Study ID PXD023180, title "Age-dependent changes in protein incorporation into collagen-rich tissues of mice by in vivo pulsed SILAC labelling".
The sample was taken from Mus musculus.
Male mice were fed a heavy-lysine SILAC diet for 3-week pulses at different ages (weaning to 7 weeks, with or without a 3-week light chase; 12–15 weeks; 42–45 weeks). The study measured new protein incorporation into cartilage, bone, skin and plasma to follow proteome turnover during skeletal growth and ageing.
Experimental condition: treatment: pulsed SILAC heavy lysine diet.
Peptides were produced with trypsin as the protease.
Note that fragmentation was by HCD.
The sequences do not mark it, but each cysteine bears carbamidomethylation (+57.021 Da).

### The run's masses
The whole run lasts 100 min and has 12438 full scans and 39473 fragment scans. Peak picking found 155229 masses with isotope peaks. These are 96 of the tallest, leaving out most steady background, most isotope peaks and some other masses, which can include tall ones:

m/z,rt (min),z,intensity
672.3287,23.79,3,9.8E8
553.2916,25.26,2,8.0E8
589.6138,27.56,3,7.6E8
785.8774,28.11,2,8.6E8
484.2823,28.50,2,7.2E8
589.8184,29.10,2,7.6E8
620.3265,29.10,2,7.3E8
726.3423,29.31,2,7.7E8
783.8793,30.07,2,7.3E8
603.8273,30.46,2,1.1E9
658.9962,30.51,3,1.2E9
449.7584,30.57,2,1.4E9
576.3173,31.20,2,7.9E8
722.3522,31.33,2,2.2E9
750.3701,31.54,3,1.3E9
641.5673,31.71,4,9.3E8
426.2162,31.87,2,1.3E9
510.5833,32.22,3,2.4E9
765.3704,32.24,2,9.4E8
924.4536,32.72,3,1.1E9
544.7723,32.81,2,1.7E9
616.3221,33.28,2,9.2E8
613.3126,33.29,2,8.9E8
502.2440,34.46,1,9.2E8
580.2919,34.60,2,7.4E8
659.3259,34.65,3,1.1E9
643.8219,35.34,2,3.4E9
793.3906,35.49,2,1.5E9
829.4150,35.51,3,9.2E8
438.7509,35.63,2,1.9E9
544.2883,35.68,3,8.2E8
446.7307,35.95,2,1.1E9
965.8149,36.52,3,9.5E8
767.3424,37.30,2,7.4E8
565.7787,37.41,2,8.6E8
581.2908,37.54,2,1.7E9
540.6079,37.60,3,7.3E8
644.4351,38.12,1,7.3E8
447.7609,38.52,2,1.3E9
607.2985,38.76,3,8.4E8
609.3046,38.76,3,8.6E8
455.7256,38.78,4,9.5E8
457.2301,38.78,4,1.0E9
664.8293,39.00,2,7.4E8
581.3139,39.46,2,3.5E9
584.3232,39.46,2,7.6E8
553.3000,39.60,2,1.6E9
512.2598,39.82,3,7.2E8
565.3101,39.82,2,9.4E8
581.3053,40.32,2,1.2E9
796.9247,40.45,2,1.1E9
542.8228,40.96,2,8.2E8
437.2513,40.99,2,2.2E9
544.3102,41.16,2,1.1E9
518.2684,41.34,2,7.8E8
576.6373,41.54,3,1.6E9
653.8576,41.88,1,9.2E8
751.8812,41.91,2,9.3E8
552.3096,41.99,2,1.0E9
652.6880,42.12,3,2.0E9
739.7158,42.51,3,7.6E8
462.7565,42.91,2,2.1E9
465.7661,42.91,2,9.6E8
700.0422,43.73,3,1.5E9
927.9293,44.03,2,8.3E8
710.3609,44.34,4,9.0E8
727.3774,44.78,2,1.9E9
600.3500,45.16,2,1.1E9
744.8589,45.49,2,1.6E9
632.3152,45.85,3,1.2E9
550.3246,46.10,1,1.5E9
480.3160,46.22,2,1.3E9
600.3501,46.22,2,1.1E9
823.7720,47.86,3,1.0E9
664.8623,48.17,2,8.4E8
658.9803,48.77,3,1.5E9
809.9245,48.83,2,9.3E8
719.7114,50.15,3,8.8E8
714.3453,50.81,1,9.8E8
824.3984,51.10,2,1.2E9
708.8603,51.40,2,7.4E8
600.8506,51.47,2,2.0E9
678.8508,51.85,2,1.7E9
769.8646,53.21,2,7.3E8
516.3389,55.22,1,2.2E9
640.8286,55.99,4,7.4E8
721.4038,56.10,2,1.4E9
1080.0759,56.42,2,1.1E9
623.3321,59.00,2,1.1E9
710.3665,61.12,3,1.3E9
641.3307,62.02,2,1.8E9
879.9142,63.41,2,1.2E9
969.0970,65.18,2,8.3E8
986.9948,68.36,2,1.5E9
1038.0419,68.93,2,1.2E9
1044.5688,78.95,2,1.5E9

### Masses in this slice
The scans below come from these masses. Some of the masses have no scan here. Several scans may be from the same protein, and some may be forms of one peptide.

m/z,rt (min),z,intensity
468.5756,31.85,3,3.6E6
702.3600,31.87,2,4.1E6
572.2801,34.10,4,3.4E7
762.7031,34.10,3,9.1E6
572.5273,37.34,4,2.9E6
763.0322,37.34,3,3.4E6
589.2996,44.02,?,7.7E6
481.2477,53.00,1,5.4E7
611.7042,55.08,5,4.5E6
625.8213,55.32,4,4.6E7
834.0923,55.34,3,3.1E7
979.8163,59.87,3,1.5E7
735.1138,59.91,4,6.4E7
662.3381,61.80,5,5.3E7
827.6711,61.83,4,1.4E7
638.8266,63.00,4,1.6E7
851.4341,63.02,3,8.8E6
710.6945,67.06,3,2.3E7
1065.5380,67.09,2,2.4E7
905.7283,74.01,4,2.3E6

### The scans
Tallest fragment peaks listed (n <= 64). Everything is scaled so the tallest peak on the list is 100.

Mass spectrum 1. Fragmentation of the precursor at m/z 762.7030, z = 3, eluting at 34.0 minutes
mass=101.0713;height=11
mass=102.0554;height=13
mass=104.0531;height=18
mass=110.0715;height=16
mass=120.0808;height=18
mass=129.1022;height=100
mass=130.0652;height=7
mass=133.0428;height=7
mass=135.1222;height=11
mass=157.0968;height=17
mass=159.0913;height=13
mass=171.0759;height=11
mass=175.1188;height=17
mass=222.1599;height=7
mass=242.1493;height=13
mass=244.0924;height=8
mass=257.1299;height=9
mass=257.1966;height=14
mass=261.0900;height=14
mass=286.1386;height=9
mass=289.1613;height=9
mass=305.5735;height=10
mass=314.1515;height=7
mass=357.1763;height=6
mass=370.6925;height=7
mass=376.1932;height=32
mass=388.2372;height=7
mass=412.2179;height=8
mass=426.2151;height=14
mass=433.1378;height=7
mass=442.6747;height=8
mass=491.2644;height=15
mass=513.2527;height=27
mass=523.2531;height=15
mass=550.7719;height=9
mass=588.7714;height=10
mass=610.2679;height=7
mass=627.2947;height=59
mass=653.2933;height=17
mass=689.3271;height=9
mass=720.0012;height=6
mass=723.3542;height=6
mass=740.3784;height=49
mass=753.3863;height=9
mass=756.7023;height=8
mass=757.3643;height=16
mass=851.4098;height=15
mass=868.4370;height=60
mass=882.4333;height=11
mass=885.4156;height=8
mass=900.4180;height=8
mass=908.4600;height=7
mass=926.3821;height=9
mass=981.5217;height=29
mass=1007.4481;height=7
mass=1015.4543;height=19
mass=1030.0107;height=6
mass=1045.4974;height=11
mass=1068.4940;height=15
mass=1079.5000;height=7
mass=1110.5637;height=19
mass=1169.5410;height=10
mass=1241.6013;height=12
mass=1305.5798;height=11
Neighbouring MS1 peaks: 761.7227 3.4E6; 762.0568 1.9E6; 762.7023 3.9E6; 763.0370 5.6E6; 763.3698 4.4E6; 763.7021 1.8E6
Annotation:
  101.0713 immonium Q
  102.0554 immonium E
  104.0531 immonium M
  110.0715 immonium H
  129.1022 b2++
  175.1188 y1
  242.1493 IQ internal
  244.0924 NE internal
  257.1299 y4++
  257.1966 b2
  261.0900 ME internal
  286.1386 GDL internal
  289.1613 y2
  314.1515 y5++
  357.1763 LNE internal
  370.6925 y6++
  376.1932 y3
  388.2372 b3
  433.1378 MEGD internal
  491.2644 y8++
  513.2527 y4
  523.2531 b9++
  588.7714 b10++
  610.2679 y5-NH3
  627.2947 y5
  653.2933 b11++
  689.3271 b6
  720.0012 y18+++
  723.3542 y6-NH3
  740.3784 y6
  756.7023 parent-H2O+++
  851.4098 y7-NH3
  868.4370 y7
  885.4156 y15++
  981.5217 y8
  1015.4543 y17++
  1045.4974 b9
  1079.5000 y18++
  1110.5637 y9
  1241.6013 y10
  1305.5798 b11
Best hit: KKMEGDLNEMEIQLNHSNR
Estimated confidence: 99%
Other candidates: nothing close
From: Myosin-1 (Myh1, Q5SX40) (or a close relative)

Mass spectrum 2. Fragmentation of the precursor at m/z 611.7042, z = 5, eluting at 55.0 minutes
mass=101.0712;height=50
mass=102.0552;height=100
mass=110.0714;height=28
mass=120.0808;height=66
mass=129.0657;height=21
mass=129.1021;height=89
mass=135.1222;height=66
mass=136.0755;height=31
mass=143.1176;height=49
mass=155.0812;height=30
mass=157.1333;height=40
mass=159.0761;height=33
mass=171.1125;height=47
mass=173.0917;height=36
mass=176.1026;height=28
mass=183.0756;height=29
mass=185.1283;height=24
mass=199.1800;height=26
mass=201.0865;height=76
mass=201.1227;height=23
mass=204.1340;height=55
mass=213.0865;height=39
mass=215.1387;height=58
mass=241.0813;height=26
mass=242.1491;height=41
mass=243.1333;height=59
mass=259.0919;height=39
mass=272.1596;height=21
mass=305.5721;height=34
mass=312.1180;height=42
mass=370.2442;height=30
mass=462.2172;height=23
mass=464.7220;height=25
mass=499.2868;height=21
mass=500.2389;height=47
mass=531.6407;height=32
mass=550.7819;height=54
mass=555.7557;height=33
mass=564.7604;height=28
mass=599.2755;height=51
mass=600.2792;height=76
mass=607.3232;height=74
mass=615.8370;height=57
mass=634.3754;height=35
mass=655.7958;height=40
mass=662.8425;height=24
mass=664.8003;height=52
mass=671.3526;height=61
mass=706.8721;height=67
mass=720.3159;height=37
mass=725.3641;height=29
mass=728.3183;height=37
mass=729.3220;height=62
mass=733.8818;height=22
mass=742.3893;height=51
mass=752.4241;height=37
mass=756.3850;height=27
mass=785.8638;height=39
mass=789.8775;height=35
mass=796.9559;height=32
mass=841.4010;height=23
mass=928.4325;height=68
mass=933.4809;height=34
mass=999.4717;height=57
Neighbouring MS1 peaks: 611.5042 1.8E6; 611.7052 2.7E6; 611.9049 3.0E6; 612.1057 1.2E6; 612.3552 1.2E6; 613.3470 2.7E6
Annotation:
  101.0712 immonium Q
  102.0552 immonium E
  110.0714 immonium H
  120.0808 b2-H2O++
  129.1021 y1-H2O
  157.1333 AL-CO internal
  159.0761 AS internal
  173.0917 EA-CO internal
  183.0756 EA-H2O internal
  185.1283 AL internal
  201.0865 EA internal
  201.1227 SL internal
  204.1340 y2
  215.1387 IE-CO internal
  241.0813 EE-H2O internal
  242.1491 QI internal
  243.1333 IE internal
  259.0919 EE internal
  272.1596 ASL internal
  370.2442 b3
  462.2172 y4
  464.7220 y8++
  499.2868 b4
  500.2389 y9++
  550.7819 b9++
  555.7557 y10-H2O++
  564.7604 y10++
  599.2755 y5
  600.2792 y11++
  607.3232 b10++
  655.7958 y12-H2O++
  662.8425 b11-NH3++
  664.8003 y12++
  671.3526 b11++
  706.8721 b12++
  720.3159 y13-H2O++
  728.3183 y6
  729.3220 y13++
  733.8818 b13-NH3++
  742.3893 b13++
  756.3850 b6
  785.8638 y14++
  841.4010 y7
  928.4325 y8
  999.4717 y9
Best hit: KQIEQEKSELQAALEEAEASLEHEEGK via the M+1 peak
Estimated confidence: 99%
Other candidates: nothing close
From: Myosin-1 (Myh1, Q5SX40)

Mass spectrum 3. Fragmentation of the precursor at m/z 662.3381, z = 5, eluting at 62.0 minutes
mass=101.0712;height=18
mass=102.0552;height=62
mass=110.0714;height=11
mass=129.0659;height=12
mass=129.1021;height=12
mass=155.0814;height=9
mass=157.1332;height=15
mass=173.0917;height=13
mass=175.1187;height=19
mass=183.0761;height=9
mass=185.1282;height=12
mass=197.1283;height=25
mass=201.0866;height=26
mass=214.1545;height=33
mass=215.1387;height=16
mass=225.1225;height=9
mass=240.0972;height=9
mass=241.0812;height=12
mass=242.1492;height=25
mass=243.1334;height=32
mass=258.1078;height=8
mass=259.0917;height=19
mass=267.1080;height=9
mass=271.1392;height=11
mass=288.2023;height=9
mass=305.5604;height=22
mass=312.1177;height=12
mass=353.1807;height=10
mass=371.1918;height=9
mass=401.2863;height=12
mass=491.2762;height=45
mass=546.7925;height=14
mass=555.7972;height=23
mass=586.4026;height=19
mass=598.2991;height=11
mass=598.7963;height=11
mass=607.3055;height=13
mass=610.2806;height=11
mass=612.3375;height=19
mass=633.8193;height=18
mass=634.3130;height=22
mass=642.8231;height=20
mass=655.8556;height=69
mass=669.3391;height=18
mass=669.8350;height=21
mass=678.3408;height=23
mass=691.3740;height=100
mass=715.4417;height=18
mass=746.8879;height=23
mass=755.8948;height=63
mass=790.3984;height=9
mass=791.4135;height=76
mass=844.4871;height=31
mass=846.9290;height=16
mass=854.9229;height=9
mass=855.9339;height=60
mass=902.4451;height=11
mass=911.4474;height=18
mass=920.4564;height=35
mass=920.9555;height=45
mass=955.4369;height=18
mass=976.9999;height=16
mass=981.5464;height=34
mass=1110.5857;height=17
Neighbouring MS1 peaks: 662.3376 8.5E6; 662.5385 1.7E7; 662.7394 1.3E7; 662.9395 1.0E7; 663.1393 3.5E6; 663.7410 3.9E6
Annotation:
  101.0712 a1
  102.0552 immonium E
  110.0714 immonium H
  157.1332 AL-CO internal
  173.0917 EA-CO internal
  175.1187 y1
  183.0761 EA-H2O internal
  185.1282 AL internal
  201.0866 EA internal
  214.1545 a2
  215.1387 IE-CO internal
  225.1225 b2-NH3
  240.0972 EQ-H2O internal
  241.0812 EE-H2O internal
  242.1492 b2
  243.1334 IE internal
  258.1078 EQ internal
  259.0917 EE internal
  267.1080 EH internal
  271.1392 QAA internal
  288.2023 y2
  353.1807 b3-H2O
  371.1918 b3
  401.2863 y3
  491.2762 y8++
  546.7925 y9-H2O++
  555.7972 y9++
  586.4026 y5
  598.2991 b10-H2O++
  598.7963 b10-NH3++
  607.3055 b10++
  610.2806 b5-H2O
  612.3375 y10++
  633.8193 b11-H2O++
  634.3130 b11-NH3++
  642.8231 b11++
  655.8556 y11++
  669.3391 b12-H2O++
  669.8350 b12-NH3++
  678.3408 b12++
  691.3740 y12++
  715.4417 y6
  746.8879 y13-H2O++
  755.8948 y13++
  790.3984 b14-H2O++
  791.4135 y14++
  844.4871 y7
  846.9290 y15-H2O++
  854.9229 b15-H2O++
  855.9339 y15++
  911.4474 y16-H2O++
  920.4564 y16++
  920.9555 y16++ 13C
  955.4369 b8-NH3
  976.9999 y17++
  981.5464 y8
  1110.5857 y9
Best hit: QIEQEKSELQAALEEAEASLEHEEGKILR
Estimated confidence: 99%
Other candidates: nothing close
From: Myosin-1 (Myh1, Q5SX40)

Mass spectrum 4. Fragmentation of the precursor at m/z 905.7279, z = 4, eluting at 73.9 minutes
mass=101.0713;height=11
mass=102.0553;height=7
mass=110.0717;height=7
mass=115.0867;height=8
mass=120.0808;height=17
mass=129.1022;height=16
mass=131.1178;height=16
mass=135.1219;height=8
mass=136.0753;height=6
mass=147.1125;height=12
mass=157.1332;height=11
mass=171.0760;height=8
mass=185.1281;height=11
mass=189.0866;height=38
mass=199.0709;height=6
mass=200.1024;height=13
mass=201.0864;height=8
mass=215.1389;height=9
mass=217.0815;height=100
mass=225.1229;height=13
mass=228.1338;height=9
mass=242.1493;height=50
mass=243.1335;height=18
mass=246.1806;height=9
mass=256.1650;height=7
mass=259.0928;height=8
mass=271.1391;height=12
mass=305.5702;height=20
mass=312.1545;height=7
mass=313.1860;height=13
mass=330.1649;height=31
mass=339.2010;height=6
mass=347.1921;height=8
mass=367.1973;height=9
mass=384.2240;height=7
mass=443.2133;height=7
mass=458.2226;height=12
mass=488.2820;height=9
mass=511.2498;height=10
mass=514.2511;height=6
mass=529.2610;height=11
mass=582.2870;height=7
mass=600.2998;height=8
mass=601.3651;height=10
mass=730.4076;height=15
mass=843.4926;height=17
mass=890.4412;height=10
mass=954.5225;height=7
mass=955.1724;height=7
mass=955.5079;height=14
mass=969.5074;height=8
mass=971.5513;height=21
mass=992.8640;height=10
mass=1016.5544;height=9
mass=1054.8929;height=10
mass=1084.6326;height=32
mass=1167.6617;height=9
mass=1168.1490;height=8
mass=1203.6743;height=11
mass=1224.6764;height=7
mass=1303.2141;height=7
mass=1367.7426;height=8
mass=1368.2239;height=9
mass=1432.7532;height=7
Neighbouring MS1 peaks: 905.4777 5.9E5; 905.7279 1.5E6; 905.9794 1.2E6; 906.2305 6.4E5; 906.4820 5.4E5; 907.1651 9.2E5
Annotation:
  101.0713 immonium Q
  102.0553 immonium E
  110.0717 immonium H
  129.1022 y1-H2O
  147.1125 y1
  157.1332 AL-CO internal
  185.1281 AL internal
  189.0866 a2
  199.0709 b2-H2O
  200.1024 QA internal
  201.0864 EA internal
  215.1389 EL-CO internal
  217.0815 b2
  225.1229 EL-H2O internal
  228.1338 LN internal
  242.1493 LQ internal
  243.1335 EL internal
  246.1806 y2
  256.1650 AAL internal
  259.0928 EE internal
  271.1391 QAA internal
  312.1545 b3-H2O
  313.1860 LQA internal
  330.1649 b3
  384.2240 LQAA internal
  443.2133 ALEE internal
  458.2226 b4
  488.2820 y4
  511.2498 b5-H2O
  529.2610 b5
  582.2870 b6-H2O
  600.2998 b6
  601.3651 y5
  730.4076 y6
  843.4926 y7
  954.5225 y8-NH3
  971.5513 y8
  1084.6326 y9
Best hit: SELQAALEEAEASLEHEEGKILRIQLELNQVK via the M+2 peak
Estimated confidence: 50%
Other candidates: SELQAALEEAEASLEHEEGKILRIQ(deam)LELNQVK via the M+1 peak [40%]
From: Myosin-1 (Myh1, Q5SX40)

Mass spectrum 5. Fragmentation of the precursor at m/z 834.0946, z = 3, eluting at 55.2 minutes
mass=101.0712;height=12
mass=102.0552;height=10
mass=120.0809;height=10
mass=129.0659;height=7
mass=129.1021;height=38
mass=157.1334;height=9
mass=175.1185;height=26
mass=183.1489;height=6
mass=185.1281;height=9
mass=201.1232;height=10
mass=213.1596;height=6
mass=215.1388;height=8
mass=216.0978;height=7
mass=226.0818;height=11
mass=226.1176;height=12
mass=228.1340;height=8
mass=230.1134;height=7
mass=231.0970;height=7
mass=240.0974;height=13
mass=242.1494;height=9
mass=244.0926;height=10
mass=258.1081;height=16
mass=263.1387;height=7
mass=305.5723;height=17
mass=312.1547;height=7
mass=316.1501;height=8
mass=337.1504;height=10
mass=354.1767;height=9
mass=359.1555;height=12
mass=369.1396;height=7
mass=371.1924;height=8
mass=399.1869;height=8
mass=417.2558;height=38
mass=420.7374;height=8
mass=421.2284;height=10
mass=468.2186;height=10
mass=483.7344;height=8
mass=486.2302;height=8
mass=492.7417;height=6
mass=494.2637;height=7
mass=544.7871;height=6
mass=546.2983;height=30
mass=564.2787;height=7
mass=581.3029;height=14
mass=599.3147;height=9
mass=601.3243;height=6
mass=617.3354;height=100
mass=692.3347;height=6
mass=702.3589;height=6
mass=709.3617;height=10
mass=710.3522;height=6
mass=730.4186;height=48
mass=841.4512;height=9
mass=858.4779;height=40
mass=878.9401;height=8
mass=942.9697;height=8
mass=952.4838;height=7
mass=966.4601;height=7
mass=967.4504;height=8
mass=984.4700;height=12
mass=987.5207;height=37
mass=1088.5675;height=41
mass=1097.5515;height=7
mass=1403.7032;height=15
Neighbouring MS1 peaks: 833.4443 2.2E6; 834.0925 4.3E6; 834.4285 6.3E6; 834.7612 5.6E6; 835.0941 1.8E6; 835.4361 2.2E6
Annotation:
  101.0712 immonium Q
  102.0552 a1
  157.1334 IA-CO internal
  175.1185 y1
  185.1281 IA internal
  201.1232 IS internal
  215.1388 LT internal
  216.0978 a2
  226.0818 b2-H2O
  228.1340 NL internal
  230.1134 QE-CO internal
  231.0970 TE internal
  240.0974 QE-H2O internal
  242.1494 LQ internal
  244.0926 b2
  258.1081 QE internal
  316.1501 ISD internal
  354.1767 b3-H2O
  359.1555 TEQ internal
  371.1924 QEI internal
  417.2558 y4
  420.7374 y8-H2O++
  421.2284 y8-NH3++
  468.2186 b4-H2O
  483.7344 b8-H2O++
  486.2302 b4
  492.7417 b8++
  494.2637 y9++
  544.7871 y10++
  546.2983 y5
  581.3029 b5-H2O
  599.3147 b5
  601.3243 y11++
  617.3354 y6
  702.3589 y13++
  709.3617 b6-H2O
  710.3522 b6-NH3
  730.4186 y7
  841.4512 y8-NH3
  858.4779 y8
  878.9401 y16-NH3++
  942.9697 y17-NH3++
  966.4601 b8-H2O
  967.4504 b8-NH3
  984.4700 b8
  987.5207 y9
  1088.5675 y10
  1097.5515 b9
  1403.7032 y13
Best hit: ENKNLQQEISDLTEQIAEGGKR
Estimated confidence: 99%
Other candidates: nothing close
From: Myosin-1 (Myh1, Q5SX40) (or a close relative)

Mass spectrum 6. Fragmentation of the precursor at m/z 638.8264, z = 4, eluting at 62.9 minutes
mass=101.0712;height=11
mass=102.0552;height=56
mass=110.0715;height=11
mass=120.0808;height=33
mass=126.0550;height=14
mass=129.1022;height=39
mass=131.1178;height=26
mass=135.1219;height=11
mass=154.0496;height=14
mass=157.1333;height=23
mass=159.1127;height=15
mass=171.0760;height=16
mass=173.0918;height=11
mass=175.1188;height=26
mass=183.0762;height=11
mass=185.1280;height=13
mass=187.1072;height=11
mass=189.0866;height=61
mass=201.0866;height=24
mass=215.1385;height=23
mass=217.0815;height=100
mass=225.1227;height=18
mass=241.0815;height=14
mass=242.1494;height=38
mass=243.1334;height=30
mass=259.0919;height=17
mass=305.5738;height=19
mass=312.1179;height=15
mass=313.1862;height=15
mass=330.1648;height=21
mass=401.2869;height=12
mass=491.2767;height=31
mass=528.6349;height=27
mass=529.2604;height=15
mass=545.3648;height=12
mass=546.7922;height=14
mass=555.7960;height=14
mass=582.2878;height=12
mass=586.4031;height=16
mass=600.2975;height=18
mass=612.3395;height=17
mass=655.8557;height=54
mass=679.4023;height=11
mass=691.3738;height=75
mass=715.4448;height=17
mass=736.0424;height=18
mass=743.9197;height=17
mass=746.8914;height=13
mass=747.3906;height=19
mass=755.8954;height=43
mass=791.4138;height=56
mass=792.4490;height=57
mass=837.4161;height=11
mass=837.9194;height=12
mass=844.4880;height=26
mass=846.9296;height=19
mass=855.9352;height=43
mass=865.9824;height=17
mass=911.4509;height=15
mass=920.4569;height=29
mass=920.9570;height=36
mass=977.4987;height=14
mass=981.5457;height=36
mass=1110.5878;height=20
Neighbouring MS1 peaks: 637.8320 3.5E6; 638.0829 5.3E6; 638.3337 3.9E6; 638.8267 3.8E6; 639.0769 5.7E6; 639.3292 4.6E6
Compared with scan 3, this peptide measures about 755.38 Da lighter. The peaks in common include that scan's y9++, y10++, y11++, y12++, y13++, y14++, y15++ and y16++.
Annotation:
  101.0712 immonium Q
  102.0552 immonium E
  110.0715 immonium H
  157.1333 AL-CO internal
  173.0918 EA-CO internal
  175.1188 y1
  183.0762 EA-H2O internal
  185.1280 AL internal
  189.0866 a2
  201.0866 EA internal
  215.1385 EL-CO internal
  217.0815 b2
  225.1227 EL-H2O internal
  241.0815 EE-H2O internal
  242.1494 LQ internal
  243.1334 EL internal
  259.0919 EE internal
  313.1862 LQA internal
  330.1648 b3
  401.2869 y3
  491.2767 y8++
  529.2604 b5
  546.7922 y9-H2O++
  555.7960 y9++
  582.2878 b6-H2O
  586.4031 y5
  600.2975 b6
  612.3395 y10++
  655.8557 y11++
  691.3738 y12++
  715.4448 y6
  746.8914 y13-H2O++
  747.3906 y13-H2O++ 13C
  755.8954 y13++
  791.4138 y14++
  844.4880 y7
  846.9296 y15-H2O++
  855.9352 y15++
  911.4509 y16-H2O++
  920.4569 y16++
  920.9570 y16++ 13C
  981.5457 y8
  1110.5878 y9
Best hit: SELQAALEEAEASLEHEEGKILR
Estimated confidence: 99%
Other candidates: nothing close
From: Myosin-1 (Myh1, Q5SX40)

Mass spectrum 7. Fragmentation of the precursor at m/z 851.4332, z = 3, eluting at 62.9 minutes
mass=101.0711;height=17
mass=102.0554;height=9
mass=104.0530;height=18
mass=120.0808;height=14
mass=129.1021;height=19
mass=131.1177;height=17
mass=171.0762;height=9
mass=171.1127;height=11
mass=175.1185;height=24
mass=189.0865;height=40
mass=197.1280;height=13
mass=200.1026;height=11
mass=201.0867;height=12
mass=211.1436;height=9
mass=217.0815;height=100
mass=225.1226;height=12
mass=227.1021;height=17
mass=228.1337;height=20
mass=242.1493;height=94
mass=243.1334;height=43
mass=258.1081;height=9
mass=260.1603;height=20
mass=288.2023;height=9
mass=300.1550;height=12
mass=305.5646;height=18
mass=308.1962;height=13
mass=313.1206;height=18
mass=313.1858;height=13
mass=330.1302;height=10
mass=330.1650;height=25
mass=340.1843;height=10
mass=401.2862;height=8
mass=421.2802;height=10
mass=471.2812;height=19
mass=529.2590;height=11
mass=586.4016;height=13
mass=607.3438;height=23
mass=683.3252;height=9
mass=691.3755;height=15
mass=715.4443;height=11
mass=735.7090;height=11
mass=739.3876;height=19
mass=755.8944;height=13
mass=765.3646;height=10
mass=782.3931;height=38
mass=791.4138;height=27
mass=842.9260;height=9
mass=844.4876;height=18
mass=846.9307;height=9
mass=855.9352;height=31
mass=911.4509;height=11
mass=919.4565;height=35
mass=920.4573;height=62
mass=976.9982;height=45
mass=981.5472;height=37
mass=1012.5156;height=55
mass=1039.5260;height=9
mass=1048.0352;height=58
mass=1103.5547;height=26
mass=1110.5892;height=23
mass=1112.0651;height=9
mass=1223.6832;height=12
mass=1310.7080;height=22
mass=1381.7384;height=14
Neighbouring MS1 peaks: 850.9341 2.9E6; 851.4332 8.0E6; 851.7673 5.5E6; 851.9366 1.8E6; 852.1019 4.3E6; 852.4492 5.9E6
Same neutral mass as scan 6, at another charge and at about the same time. The peaks in common include scan 6's y7, y8, y9, y12++, y13++, y14++, y15++ and y16++.
Annotation:
  101.0711 immonium Q
  102.0554 immonium E
  175.1185 y1
  189.0865 a2
  200.1026 QA internal
  201.0867 EA internal
  217.0815 b2
  225.1226 EL-H2O internal
  242.1493 LQ internal
  243.1334 EL internal
  288.2023 y2
  313.1858 LQA internal
  330.1302 EEA internal
  330.1650 b3
  401.2862 y3
  529.2590 b5
  586.4016 y5
  691.3755 y12++
  715.4443 y6
  755.8944 y13++
  791.4138 y14++
  844.4876 y7
  846.9307 y15-H2O++
  855.9352 y15++
  911.4509 y16-H2O++
  920.4573 y16++
  976.9982 y17++
  981.5472 y8
  1012.5156 y18++
  1039.5260 y19-NH3++
  1048.0352 y19++
  1103.5547 y20-NH3++
  1110.5892 y9
  1112.0651 y20++
  1223.6832 y10
  1310.7080 y11
  1381.7384 y12
Best hit: SELQAALEEAEASLEHEEGKILR
Estimated confidence: 99%
Other candidates: nothing close
From: Myosin-1 (Myh1, Q5SX40)

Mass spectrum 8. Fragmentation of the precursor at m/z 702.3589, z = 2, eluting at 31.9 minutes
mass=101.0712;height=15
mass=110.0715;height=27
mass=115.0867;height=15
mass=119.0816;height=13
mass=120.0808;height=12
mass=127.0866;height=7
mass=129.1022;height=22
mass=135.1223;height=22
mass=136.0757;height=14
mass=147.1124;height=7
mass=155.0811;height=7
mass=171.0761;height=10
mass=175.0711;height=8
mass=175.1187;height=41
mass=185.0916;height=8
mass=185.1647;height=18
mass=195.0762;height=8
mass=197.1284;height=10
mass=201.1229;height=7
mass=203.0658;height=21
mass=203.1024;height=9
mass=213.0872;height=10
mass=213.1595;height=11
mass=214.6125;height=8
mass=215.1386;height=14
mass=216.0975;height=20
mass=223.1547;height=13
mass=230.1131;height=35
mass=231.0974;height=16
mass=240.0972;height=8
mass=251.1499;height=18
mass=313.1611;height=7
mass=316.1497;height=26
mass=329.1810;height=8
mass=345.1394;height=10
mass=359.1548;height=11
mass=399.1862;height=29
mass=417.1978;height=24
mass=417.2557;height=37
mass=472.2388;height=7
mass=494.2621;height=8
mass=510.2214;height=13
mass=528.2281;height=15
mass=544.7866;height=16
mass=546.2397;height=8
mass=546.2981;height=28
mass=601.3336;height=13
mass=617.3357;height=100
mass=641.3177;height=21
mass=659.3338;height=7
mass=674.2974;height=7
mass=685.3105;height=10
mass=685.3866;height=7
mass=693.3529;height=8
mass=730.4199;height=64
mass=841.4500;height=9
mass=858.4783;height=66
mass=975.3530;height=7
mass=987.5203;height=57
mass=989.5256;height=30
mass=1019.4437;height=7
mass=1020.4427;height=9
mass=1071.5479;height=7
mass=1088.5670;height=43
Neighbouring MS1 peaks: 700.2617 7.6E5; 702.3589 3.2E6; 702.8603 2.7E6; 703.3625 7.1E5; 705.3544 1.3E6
Against scan 5, the neutral mass is about 1096.56 Da lighter. The peaks in common include scan 5's y6, y7, y8, y9, y9++, y10, y10++ and y11++.
Annotation:
  101.0712 immonium Q
  175.0711 a2
  175.1187 y1
  197.1284 LT-H2O internal
  203.0658 b2
  203.1024 TE-CO internal
  213.0872 TE-H2O internal
  215.1386 LT internal
  231.0974 TE internal
  316.1497 b3
  359.1548 TEQ internal
  399.1862 b4-H2O
  417.1978 b4
  417.2557 y4
  472.2388 LTEQ internal
  494.2621 y9++
  528.2281 b5-H2O
  544.7866 y10++
  546.2397 b5
  546.2981 y5
  601.3336 y11++
  617.3357 y6
  674.2974 b6
  693.3529 parent-H2O++
  730.4199 y7
  841.4500 y8-NH3
  858.4783 y8
  987.5203 y9
  1071.5479 y10-NH3
  1088.5670 y10
Best hit: SDLTEQIAEGGKR
Estimated confidence: 99%
Other candidates: nothing close
From: Myosin-1 (Myh1, Q5SX40) (or a close relative)

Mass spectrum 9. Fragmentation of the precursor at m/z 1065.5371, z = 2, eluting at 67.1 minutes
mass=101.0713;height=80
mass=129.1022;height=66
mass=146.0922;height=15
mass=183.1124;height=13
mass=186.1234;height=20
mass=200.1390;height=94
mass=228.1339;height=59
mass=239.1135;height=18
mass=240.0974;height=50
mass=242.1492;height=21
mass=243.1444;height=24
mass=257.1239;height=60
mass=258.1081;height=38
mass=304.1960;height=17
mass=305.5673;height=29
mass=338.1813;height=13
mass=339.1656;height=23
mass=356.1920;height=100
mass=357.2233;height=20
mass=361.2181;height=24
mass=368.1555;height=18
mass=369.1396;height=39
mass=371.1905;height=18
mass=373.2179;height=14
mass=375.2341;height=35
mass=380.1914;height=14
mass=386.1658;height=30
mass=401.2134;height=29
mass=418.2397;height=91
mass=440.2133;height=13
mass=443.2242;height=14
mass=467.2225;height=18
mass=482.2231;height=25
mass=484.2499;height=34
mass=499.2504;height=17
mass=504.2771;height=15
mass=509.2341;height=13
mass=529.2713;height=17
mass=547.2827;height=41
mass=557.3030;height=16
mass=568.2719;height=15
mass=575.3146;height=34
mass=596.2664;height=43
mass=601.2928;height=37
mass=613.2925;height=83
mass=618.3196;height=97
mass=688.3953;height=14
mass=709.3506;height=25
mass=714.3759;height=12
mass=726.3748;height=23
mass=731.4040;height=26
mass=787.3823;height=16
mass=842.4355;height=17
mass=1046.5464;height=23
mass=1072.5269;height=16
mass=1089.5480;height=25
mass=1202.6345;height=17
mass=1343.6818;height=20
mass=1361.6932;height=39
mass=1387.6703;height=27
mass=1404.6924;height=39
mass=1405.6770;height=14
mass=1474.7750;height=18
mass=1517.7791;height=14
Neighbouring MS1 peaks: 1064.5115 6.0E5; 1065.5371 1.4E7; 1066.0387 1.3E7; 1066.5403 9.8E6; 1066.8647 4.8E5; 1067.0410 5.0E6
Annotation:
  101.0713 immonium Q
  186.1234 GK internal
  200.1390 a2
  228.1339 b2
  240.0974 QE-H2O internal
  242.1492 LQ internal
  243.1444 GGK internal
  257.1239 QQ internal
  258.1081 QE internal
  304.1960 y2
  338.1813 b3-H2O
  339.1656 b3-NH3
  356.1920 b3
  361.2181 y3
  368.1555 QQE-H2O internal
  371.1905 QEI internal
  386.1658 QQE internal
  401.2134 y4-NH3
  418.2397 y4
  467.2225 b4-NH3
  484.2499 b4
  499.2504 LQQE internal
  529.2713 y5-H2O
  547.2827 y5
  596.2664 b5-NH3
  601.2928 y6-NH3
  613.2925 b5
  618.3196 y6
  709.3506 b6-NH3
  714.3759 y7-NH3
  726.3748 b6
  731.4040 y7
  842.4355 y8-NH3
  1072.5269 y10-NH3
  1089.5480 y10
  1202.6345 y11
  1387.6703 y13-NH3
  1404.6924 y13
  1517.7791 y14
Best hit: NLQQEISDLTEQIAEGGKR(cit)
Estimated confidence: 90%
Other candidates: nothing close
From: Myosin-1 (Myh1, Q5SX40) (or a close relative)

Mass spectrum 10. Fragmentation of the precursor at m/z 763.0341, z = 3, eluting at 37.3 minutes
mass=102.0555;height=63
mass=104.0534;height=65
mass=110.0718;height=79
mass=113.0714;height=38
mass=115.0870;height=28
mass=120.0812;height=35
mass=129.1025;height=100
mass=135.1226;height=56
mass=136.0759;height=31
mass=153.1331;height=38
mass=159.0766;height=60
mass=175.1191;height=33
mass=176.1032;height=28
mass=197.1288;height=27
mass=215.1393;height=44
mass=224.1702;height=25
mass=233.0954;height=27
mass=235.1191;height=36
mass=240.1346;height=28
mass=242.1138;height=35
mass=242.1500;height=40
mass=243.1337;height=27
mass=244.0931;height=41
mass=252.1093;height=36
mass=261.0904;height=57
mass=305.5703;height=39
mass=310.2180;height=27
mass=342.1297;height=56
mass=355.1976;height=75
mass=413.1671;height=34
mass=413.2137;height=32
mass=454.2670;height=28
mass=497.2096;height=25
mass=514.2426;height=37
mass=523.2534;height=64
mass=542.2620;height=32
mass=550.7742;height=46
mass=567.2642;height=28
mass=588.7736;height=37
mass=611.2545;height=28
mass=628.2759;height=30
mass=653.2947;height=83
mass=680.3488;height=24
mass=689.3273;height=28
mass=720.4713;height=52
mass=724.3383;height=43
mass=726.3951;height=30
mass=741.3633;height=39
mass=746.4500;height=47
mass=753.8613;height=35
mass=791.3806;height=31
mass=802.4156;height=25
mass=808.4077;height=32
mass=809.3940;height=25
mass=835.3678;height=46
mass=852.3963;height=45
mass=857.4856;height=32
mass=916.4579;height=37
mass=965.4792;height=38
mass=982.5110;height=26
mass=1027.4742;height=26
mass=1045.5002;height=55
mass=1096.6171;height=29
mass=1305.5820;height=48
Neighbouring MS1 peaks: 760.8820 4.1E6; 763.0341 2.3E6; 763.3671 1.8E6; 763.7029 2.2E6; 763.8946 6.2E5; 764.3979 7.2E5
Compared with scan 1, this peptide measures about 0.99 Da heavier. The peaks in common include that scan's b2++, b6, b9, b9++, b10++, b11 and b11++. Shifted by that mass: that scan's y4 to 514.2426, y5 to 628.2759, y6 to 741.3633, y8 to 982.5110.
Annotation:
  102.0555 immonium E
  104.0534 immonium M
  110.0718 immonium H
  129.1025 b2++
  159.0766 y1-NH3
  176.1032 y1
  215.1393 EI-CO internal
  233.0954 ME-CO internal
  242.1500 IQ internal
  243.1337 EI internal
  244.0931 NE internal
  252.1093 NH internal
  261.0904 ME internal
  497.2096 y4-NH3
  514.2426 y4
  523.2534 b9++
  588.7736 b10++
  611.2545 y5-NH3
  628.2759 y5
  653.2947 b11++
  689.3273 b6
  724.3383 y6-NH3
  741.3633 y6
  802.4156 b7
  852.3963 y7-NH3
  916.4579 b8
  965.4792 y8-NH3
  982.5110 y8
  1045.5002 b9
  1305.5820 b11
Best hit: KKMEGDLNEMEIQLNHSNR(cit)
Estimated confidence: 95%
Other candidates: nothing close
From: Myosin-1 (Myh1, Q5SX40) (or a close relative)

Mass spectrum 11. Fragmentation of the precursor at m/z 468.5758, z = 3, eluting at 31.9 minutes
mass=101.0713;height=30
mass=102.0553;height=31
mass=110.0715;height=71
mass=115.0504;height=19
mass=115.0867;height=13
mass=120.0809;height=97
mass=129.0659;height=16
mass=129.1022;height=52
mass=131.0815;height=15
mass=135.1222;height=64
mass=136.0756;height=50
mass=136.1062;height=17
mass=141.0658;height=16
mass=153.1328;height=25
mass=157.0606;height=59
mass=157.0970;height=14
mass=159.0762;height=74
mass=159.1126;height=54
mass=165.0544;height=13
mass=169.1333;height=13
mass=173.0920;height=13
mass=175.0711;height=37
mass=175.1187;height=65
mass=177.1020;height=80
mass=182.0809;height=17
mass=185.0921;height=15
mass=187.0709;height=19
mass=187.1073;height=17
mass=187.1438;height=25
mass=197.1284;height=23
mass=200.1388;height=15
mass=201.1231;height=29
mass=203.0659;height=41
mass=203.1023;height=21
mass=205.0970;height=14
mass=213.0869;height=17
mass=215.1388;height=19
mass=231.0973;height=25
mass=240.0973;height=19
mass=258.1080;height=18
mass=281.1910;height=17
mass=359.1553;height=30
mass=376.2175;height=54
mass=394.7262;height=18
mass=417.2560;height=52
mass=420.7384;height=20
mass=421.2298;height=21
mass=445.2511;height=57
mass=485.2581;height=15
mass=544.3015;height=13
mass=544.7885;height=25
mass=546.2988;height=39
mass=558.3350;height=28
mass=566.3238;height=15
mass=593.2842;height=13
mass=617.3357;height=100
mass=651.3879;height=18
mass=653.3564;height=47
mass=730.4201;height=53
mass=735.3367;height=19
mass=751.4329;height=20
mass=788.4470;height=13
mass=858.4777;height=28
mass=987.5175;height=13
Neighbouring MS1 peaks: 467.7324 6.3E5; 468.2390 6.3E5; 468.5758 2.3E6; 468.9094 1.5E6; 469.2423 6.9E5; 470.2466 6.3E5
The same neutral mass as scan 8, in a different charge state and at about the same time. Shared peaks include that scan's y1, y4, y5, y6, y7, y8, y9 and y10++.
Annotation:
  101.0713 immonium Q
  102.0553 immonium E
  175.0711 a2
  175.1187 y1
  203.0659 b2
  240.0973 AEG-H2O internal
  258.1080 AEG internal
  359.1553 TEQ internal
  417.2560 y4
  420.7384 y8-H2O++
  421.2298 y8-NH3++
  485.2581 y9-H2O++
  544.7885 y10++
  546.2988 y5
  617.3357 y6
  730.4201 y7
  858.4777 y8
  987.5175 y9
Best hit: SDLTEQIAEGGKR
Estimated confidence: 99%
Other candidates: nothing close
From: Myosin-1 (Myh1, Q5SX40) (or a close relative)

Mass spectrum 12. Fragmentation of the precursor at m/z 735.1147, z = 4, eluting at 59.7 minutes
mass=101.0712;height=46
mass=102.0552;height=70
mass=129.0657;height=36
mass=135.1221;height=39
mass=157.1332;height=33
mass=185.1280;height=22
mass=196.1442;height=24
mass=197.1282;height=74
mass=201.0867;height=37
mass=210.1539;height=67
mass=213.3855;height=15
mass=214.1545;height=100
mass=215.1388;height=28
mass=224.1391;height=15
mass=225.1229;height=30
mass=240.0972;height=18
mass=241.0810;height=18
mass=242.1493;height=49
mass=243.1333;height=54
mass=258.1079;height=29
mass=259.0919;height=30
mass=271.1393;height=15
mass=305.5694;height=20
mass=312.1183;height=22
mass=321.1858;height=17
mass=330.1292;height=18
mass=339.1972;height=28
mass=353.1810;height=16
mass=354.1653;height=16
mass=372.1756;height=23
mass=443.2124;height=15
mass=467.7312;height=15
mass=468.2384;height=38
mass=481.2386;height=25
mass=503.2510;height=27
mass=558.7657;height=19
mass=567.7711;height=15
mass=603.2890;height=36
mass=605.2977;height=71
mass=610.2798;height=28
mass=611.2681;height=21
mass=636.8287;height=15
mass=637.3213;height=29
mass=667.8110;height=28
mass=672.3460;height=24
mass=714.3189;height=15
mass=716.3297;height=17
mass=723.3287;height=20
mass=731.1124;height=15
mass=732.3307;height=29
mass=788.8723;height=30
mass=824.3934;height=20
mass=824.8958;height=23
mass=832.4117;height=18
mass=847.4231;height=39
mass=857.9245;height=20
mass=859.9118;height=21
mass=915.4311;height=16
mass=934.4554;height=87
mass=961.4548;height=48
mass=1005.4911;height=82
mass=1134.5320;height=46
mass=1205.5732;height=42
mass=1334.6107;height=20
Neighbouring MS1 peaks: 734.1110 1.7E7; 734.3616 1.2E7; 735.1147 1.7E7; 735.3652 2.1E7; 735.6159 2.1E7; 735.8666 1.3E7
Annotation:
  101.0712 a1
  102.0552 immonium E
  135.1221 y1-H2O
  157.1332 AL-CO internal
  185.1280 AL internal
  201.0867 EA internal
  210.1539 y2
  214.1545 a2
  215.1388 IE-CO internal
  224.1391 b2-H2O
  225.1229 b2-NH3
  240.0972 EQ-H2O internal
  241.0810 EE-H2O internal
  242.1493 b2
  243.1333 IE internal
  258.1079 EQ internal
  259.0919 EE internal
  271.1393 QAA internal
  312.1183 EEA-H2O internal
  321.1858 y3-H2O
  330.1292 EEA internal
  339.1972 y3
  353.1810 b3-H2O
  354.1653 b3-NH3
  372.1756 LEE internal
  443.2124 ALEE internal
  467.7312 y8++
  468.2384 y4
  481.2386 b4-H2O
  503.2510 y9++
  558.7657 y10-H2O++
  567.7711 y10++
  603.2890 y11++
  605.2977 y5
  610.2798 b5-H2O
  611.2681 b5-NH3
  636.8287 b11-H2O++
  637.3213 b11-NH3++
  667.8110 y12++
  672.3460 b12-H2O++
  716.3297 y6-H2O
  723.3287 y13-H2O++
  732.3307 y13++
  788.8723 y14++
  824.3934 y15++
  824.8958 y15++ 13C
  832.4117 b7-NH3
  847.4231 y7
  857.9245 b15-H2O++
  859.9118 y16++
  915.4311 y17-NH3++
  934.4554 y8
  961.4548 b8-NH3
  1005.4911 y9
  1134.5320 y10
  1205.5732 y11
  1334.6107 y12
Best hit: QIEQEK(+6)SELQAALEEAEASLEHEEGK(+6)
Estimated confidence: 99%
Other candidates: nothing close
From: Myosin-1 (Myh1, Q5SX40)

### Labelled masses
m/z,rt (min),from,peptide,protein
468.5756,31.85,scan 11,SDLTEQIAEGGKR,Myh1 (or a close relative)
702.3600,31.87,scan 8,SDLTEQIAEGGKR,Myh1 (or a close relative)
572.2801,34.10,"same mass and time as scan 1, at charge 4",KKMEGDLNEMEIQLNHSNR,Myh1 (or a close relative)
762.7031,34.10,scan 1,KKMEGDLNEMEIQLNHSNR,Myh1 (or a close relative)
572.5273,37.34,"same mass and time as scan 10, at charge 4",KKMEGDLNEMEIQLNHSNR(cit),Myh1 (or a close relative)
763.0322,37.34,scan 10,KKMEGDLNEMEIQLNHSNR(cit),Myh1 (or a close relative)
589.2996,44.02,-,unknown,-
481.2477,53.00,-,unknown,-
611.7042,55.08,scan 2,KQIEQEKSELQAALEEAEASLEHEEGK via the M+1 peak,Myh1
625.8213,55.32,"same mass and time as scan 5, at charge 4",ENKNLQQEISDLTEQIAEGGKR,Myh1 (or a close relative)
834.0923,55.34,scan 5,ENKNLQQEISDLTEQIAEGGKR,Myh1 (or a close relative)
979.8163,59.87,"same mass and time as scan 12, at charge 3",QIEQEK(+6)SELQAALEEAEASLEHEEGK(+6),Myh1
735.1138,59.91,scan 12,QIEQEK(+6)SELQAALEEAEASLEHEEGK(+6),Myh1
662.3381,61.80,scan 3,QIEQEKSELQAALEEAEASLEHEEGKILR,Myh1
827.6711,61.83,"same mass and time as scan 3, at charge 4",QIEQEKSELQAALEEAEASLEHEEGKILR,Myh1
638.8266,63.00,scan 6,SELQAALEEAEASLEHEEGKILR,Myh1
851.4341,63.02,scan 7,SELQAALEEAEASLEHEEGKILR,Myh1
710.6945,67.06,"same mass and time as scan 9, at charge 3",NLQQEISDLTEQIAEGGKR(cit),Myh1 (or a close relative)
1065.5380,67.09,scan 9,NLQQEISDLTEQIAEGGKR(cit),Myh1 (or a close relative)
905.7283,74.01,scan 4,SELQAALEEAEASLEHEEGKILRIQLELNQVK via the M+2 peak (uncertain),Myh1

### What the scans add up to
- Scans 1, 2, 3, 4, 5, 6, 7, 8, 9, 10, 11 and 12: 9 peptides of Myosin-1 (Myh1, Q5SX40). These scans cover residues 1508-1529, 1538-1576 and 1623-1641 of its 1942 residues. 4 of the peptides could also come from a close relative.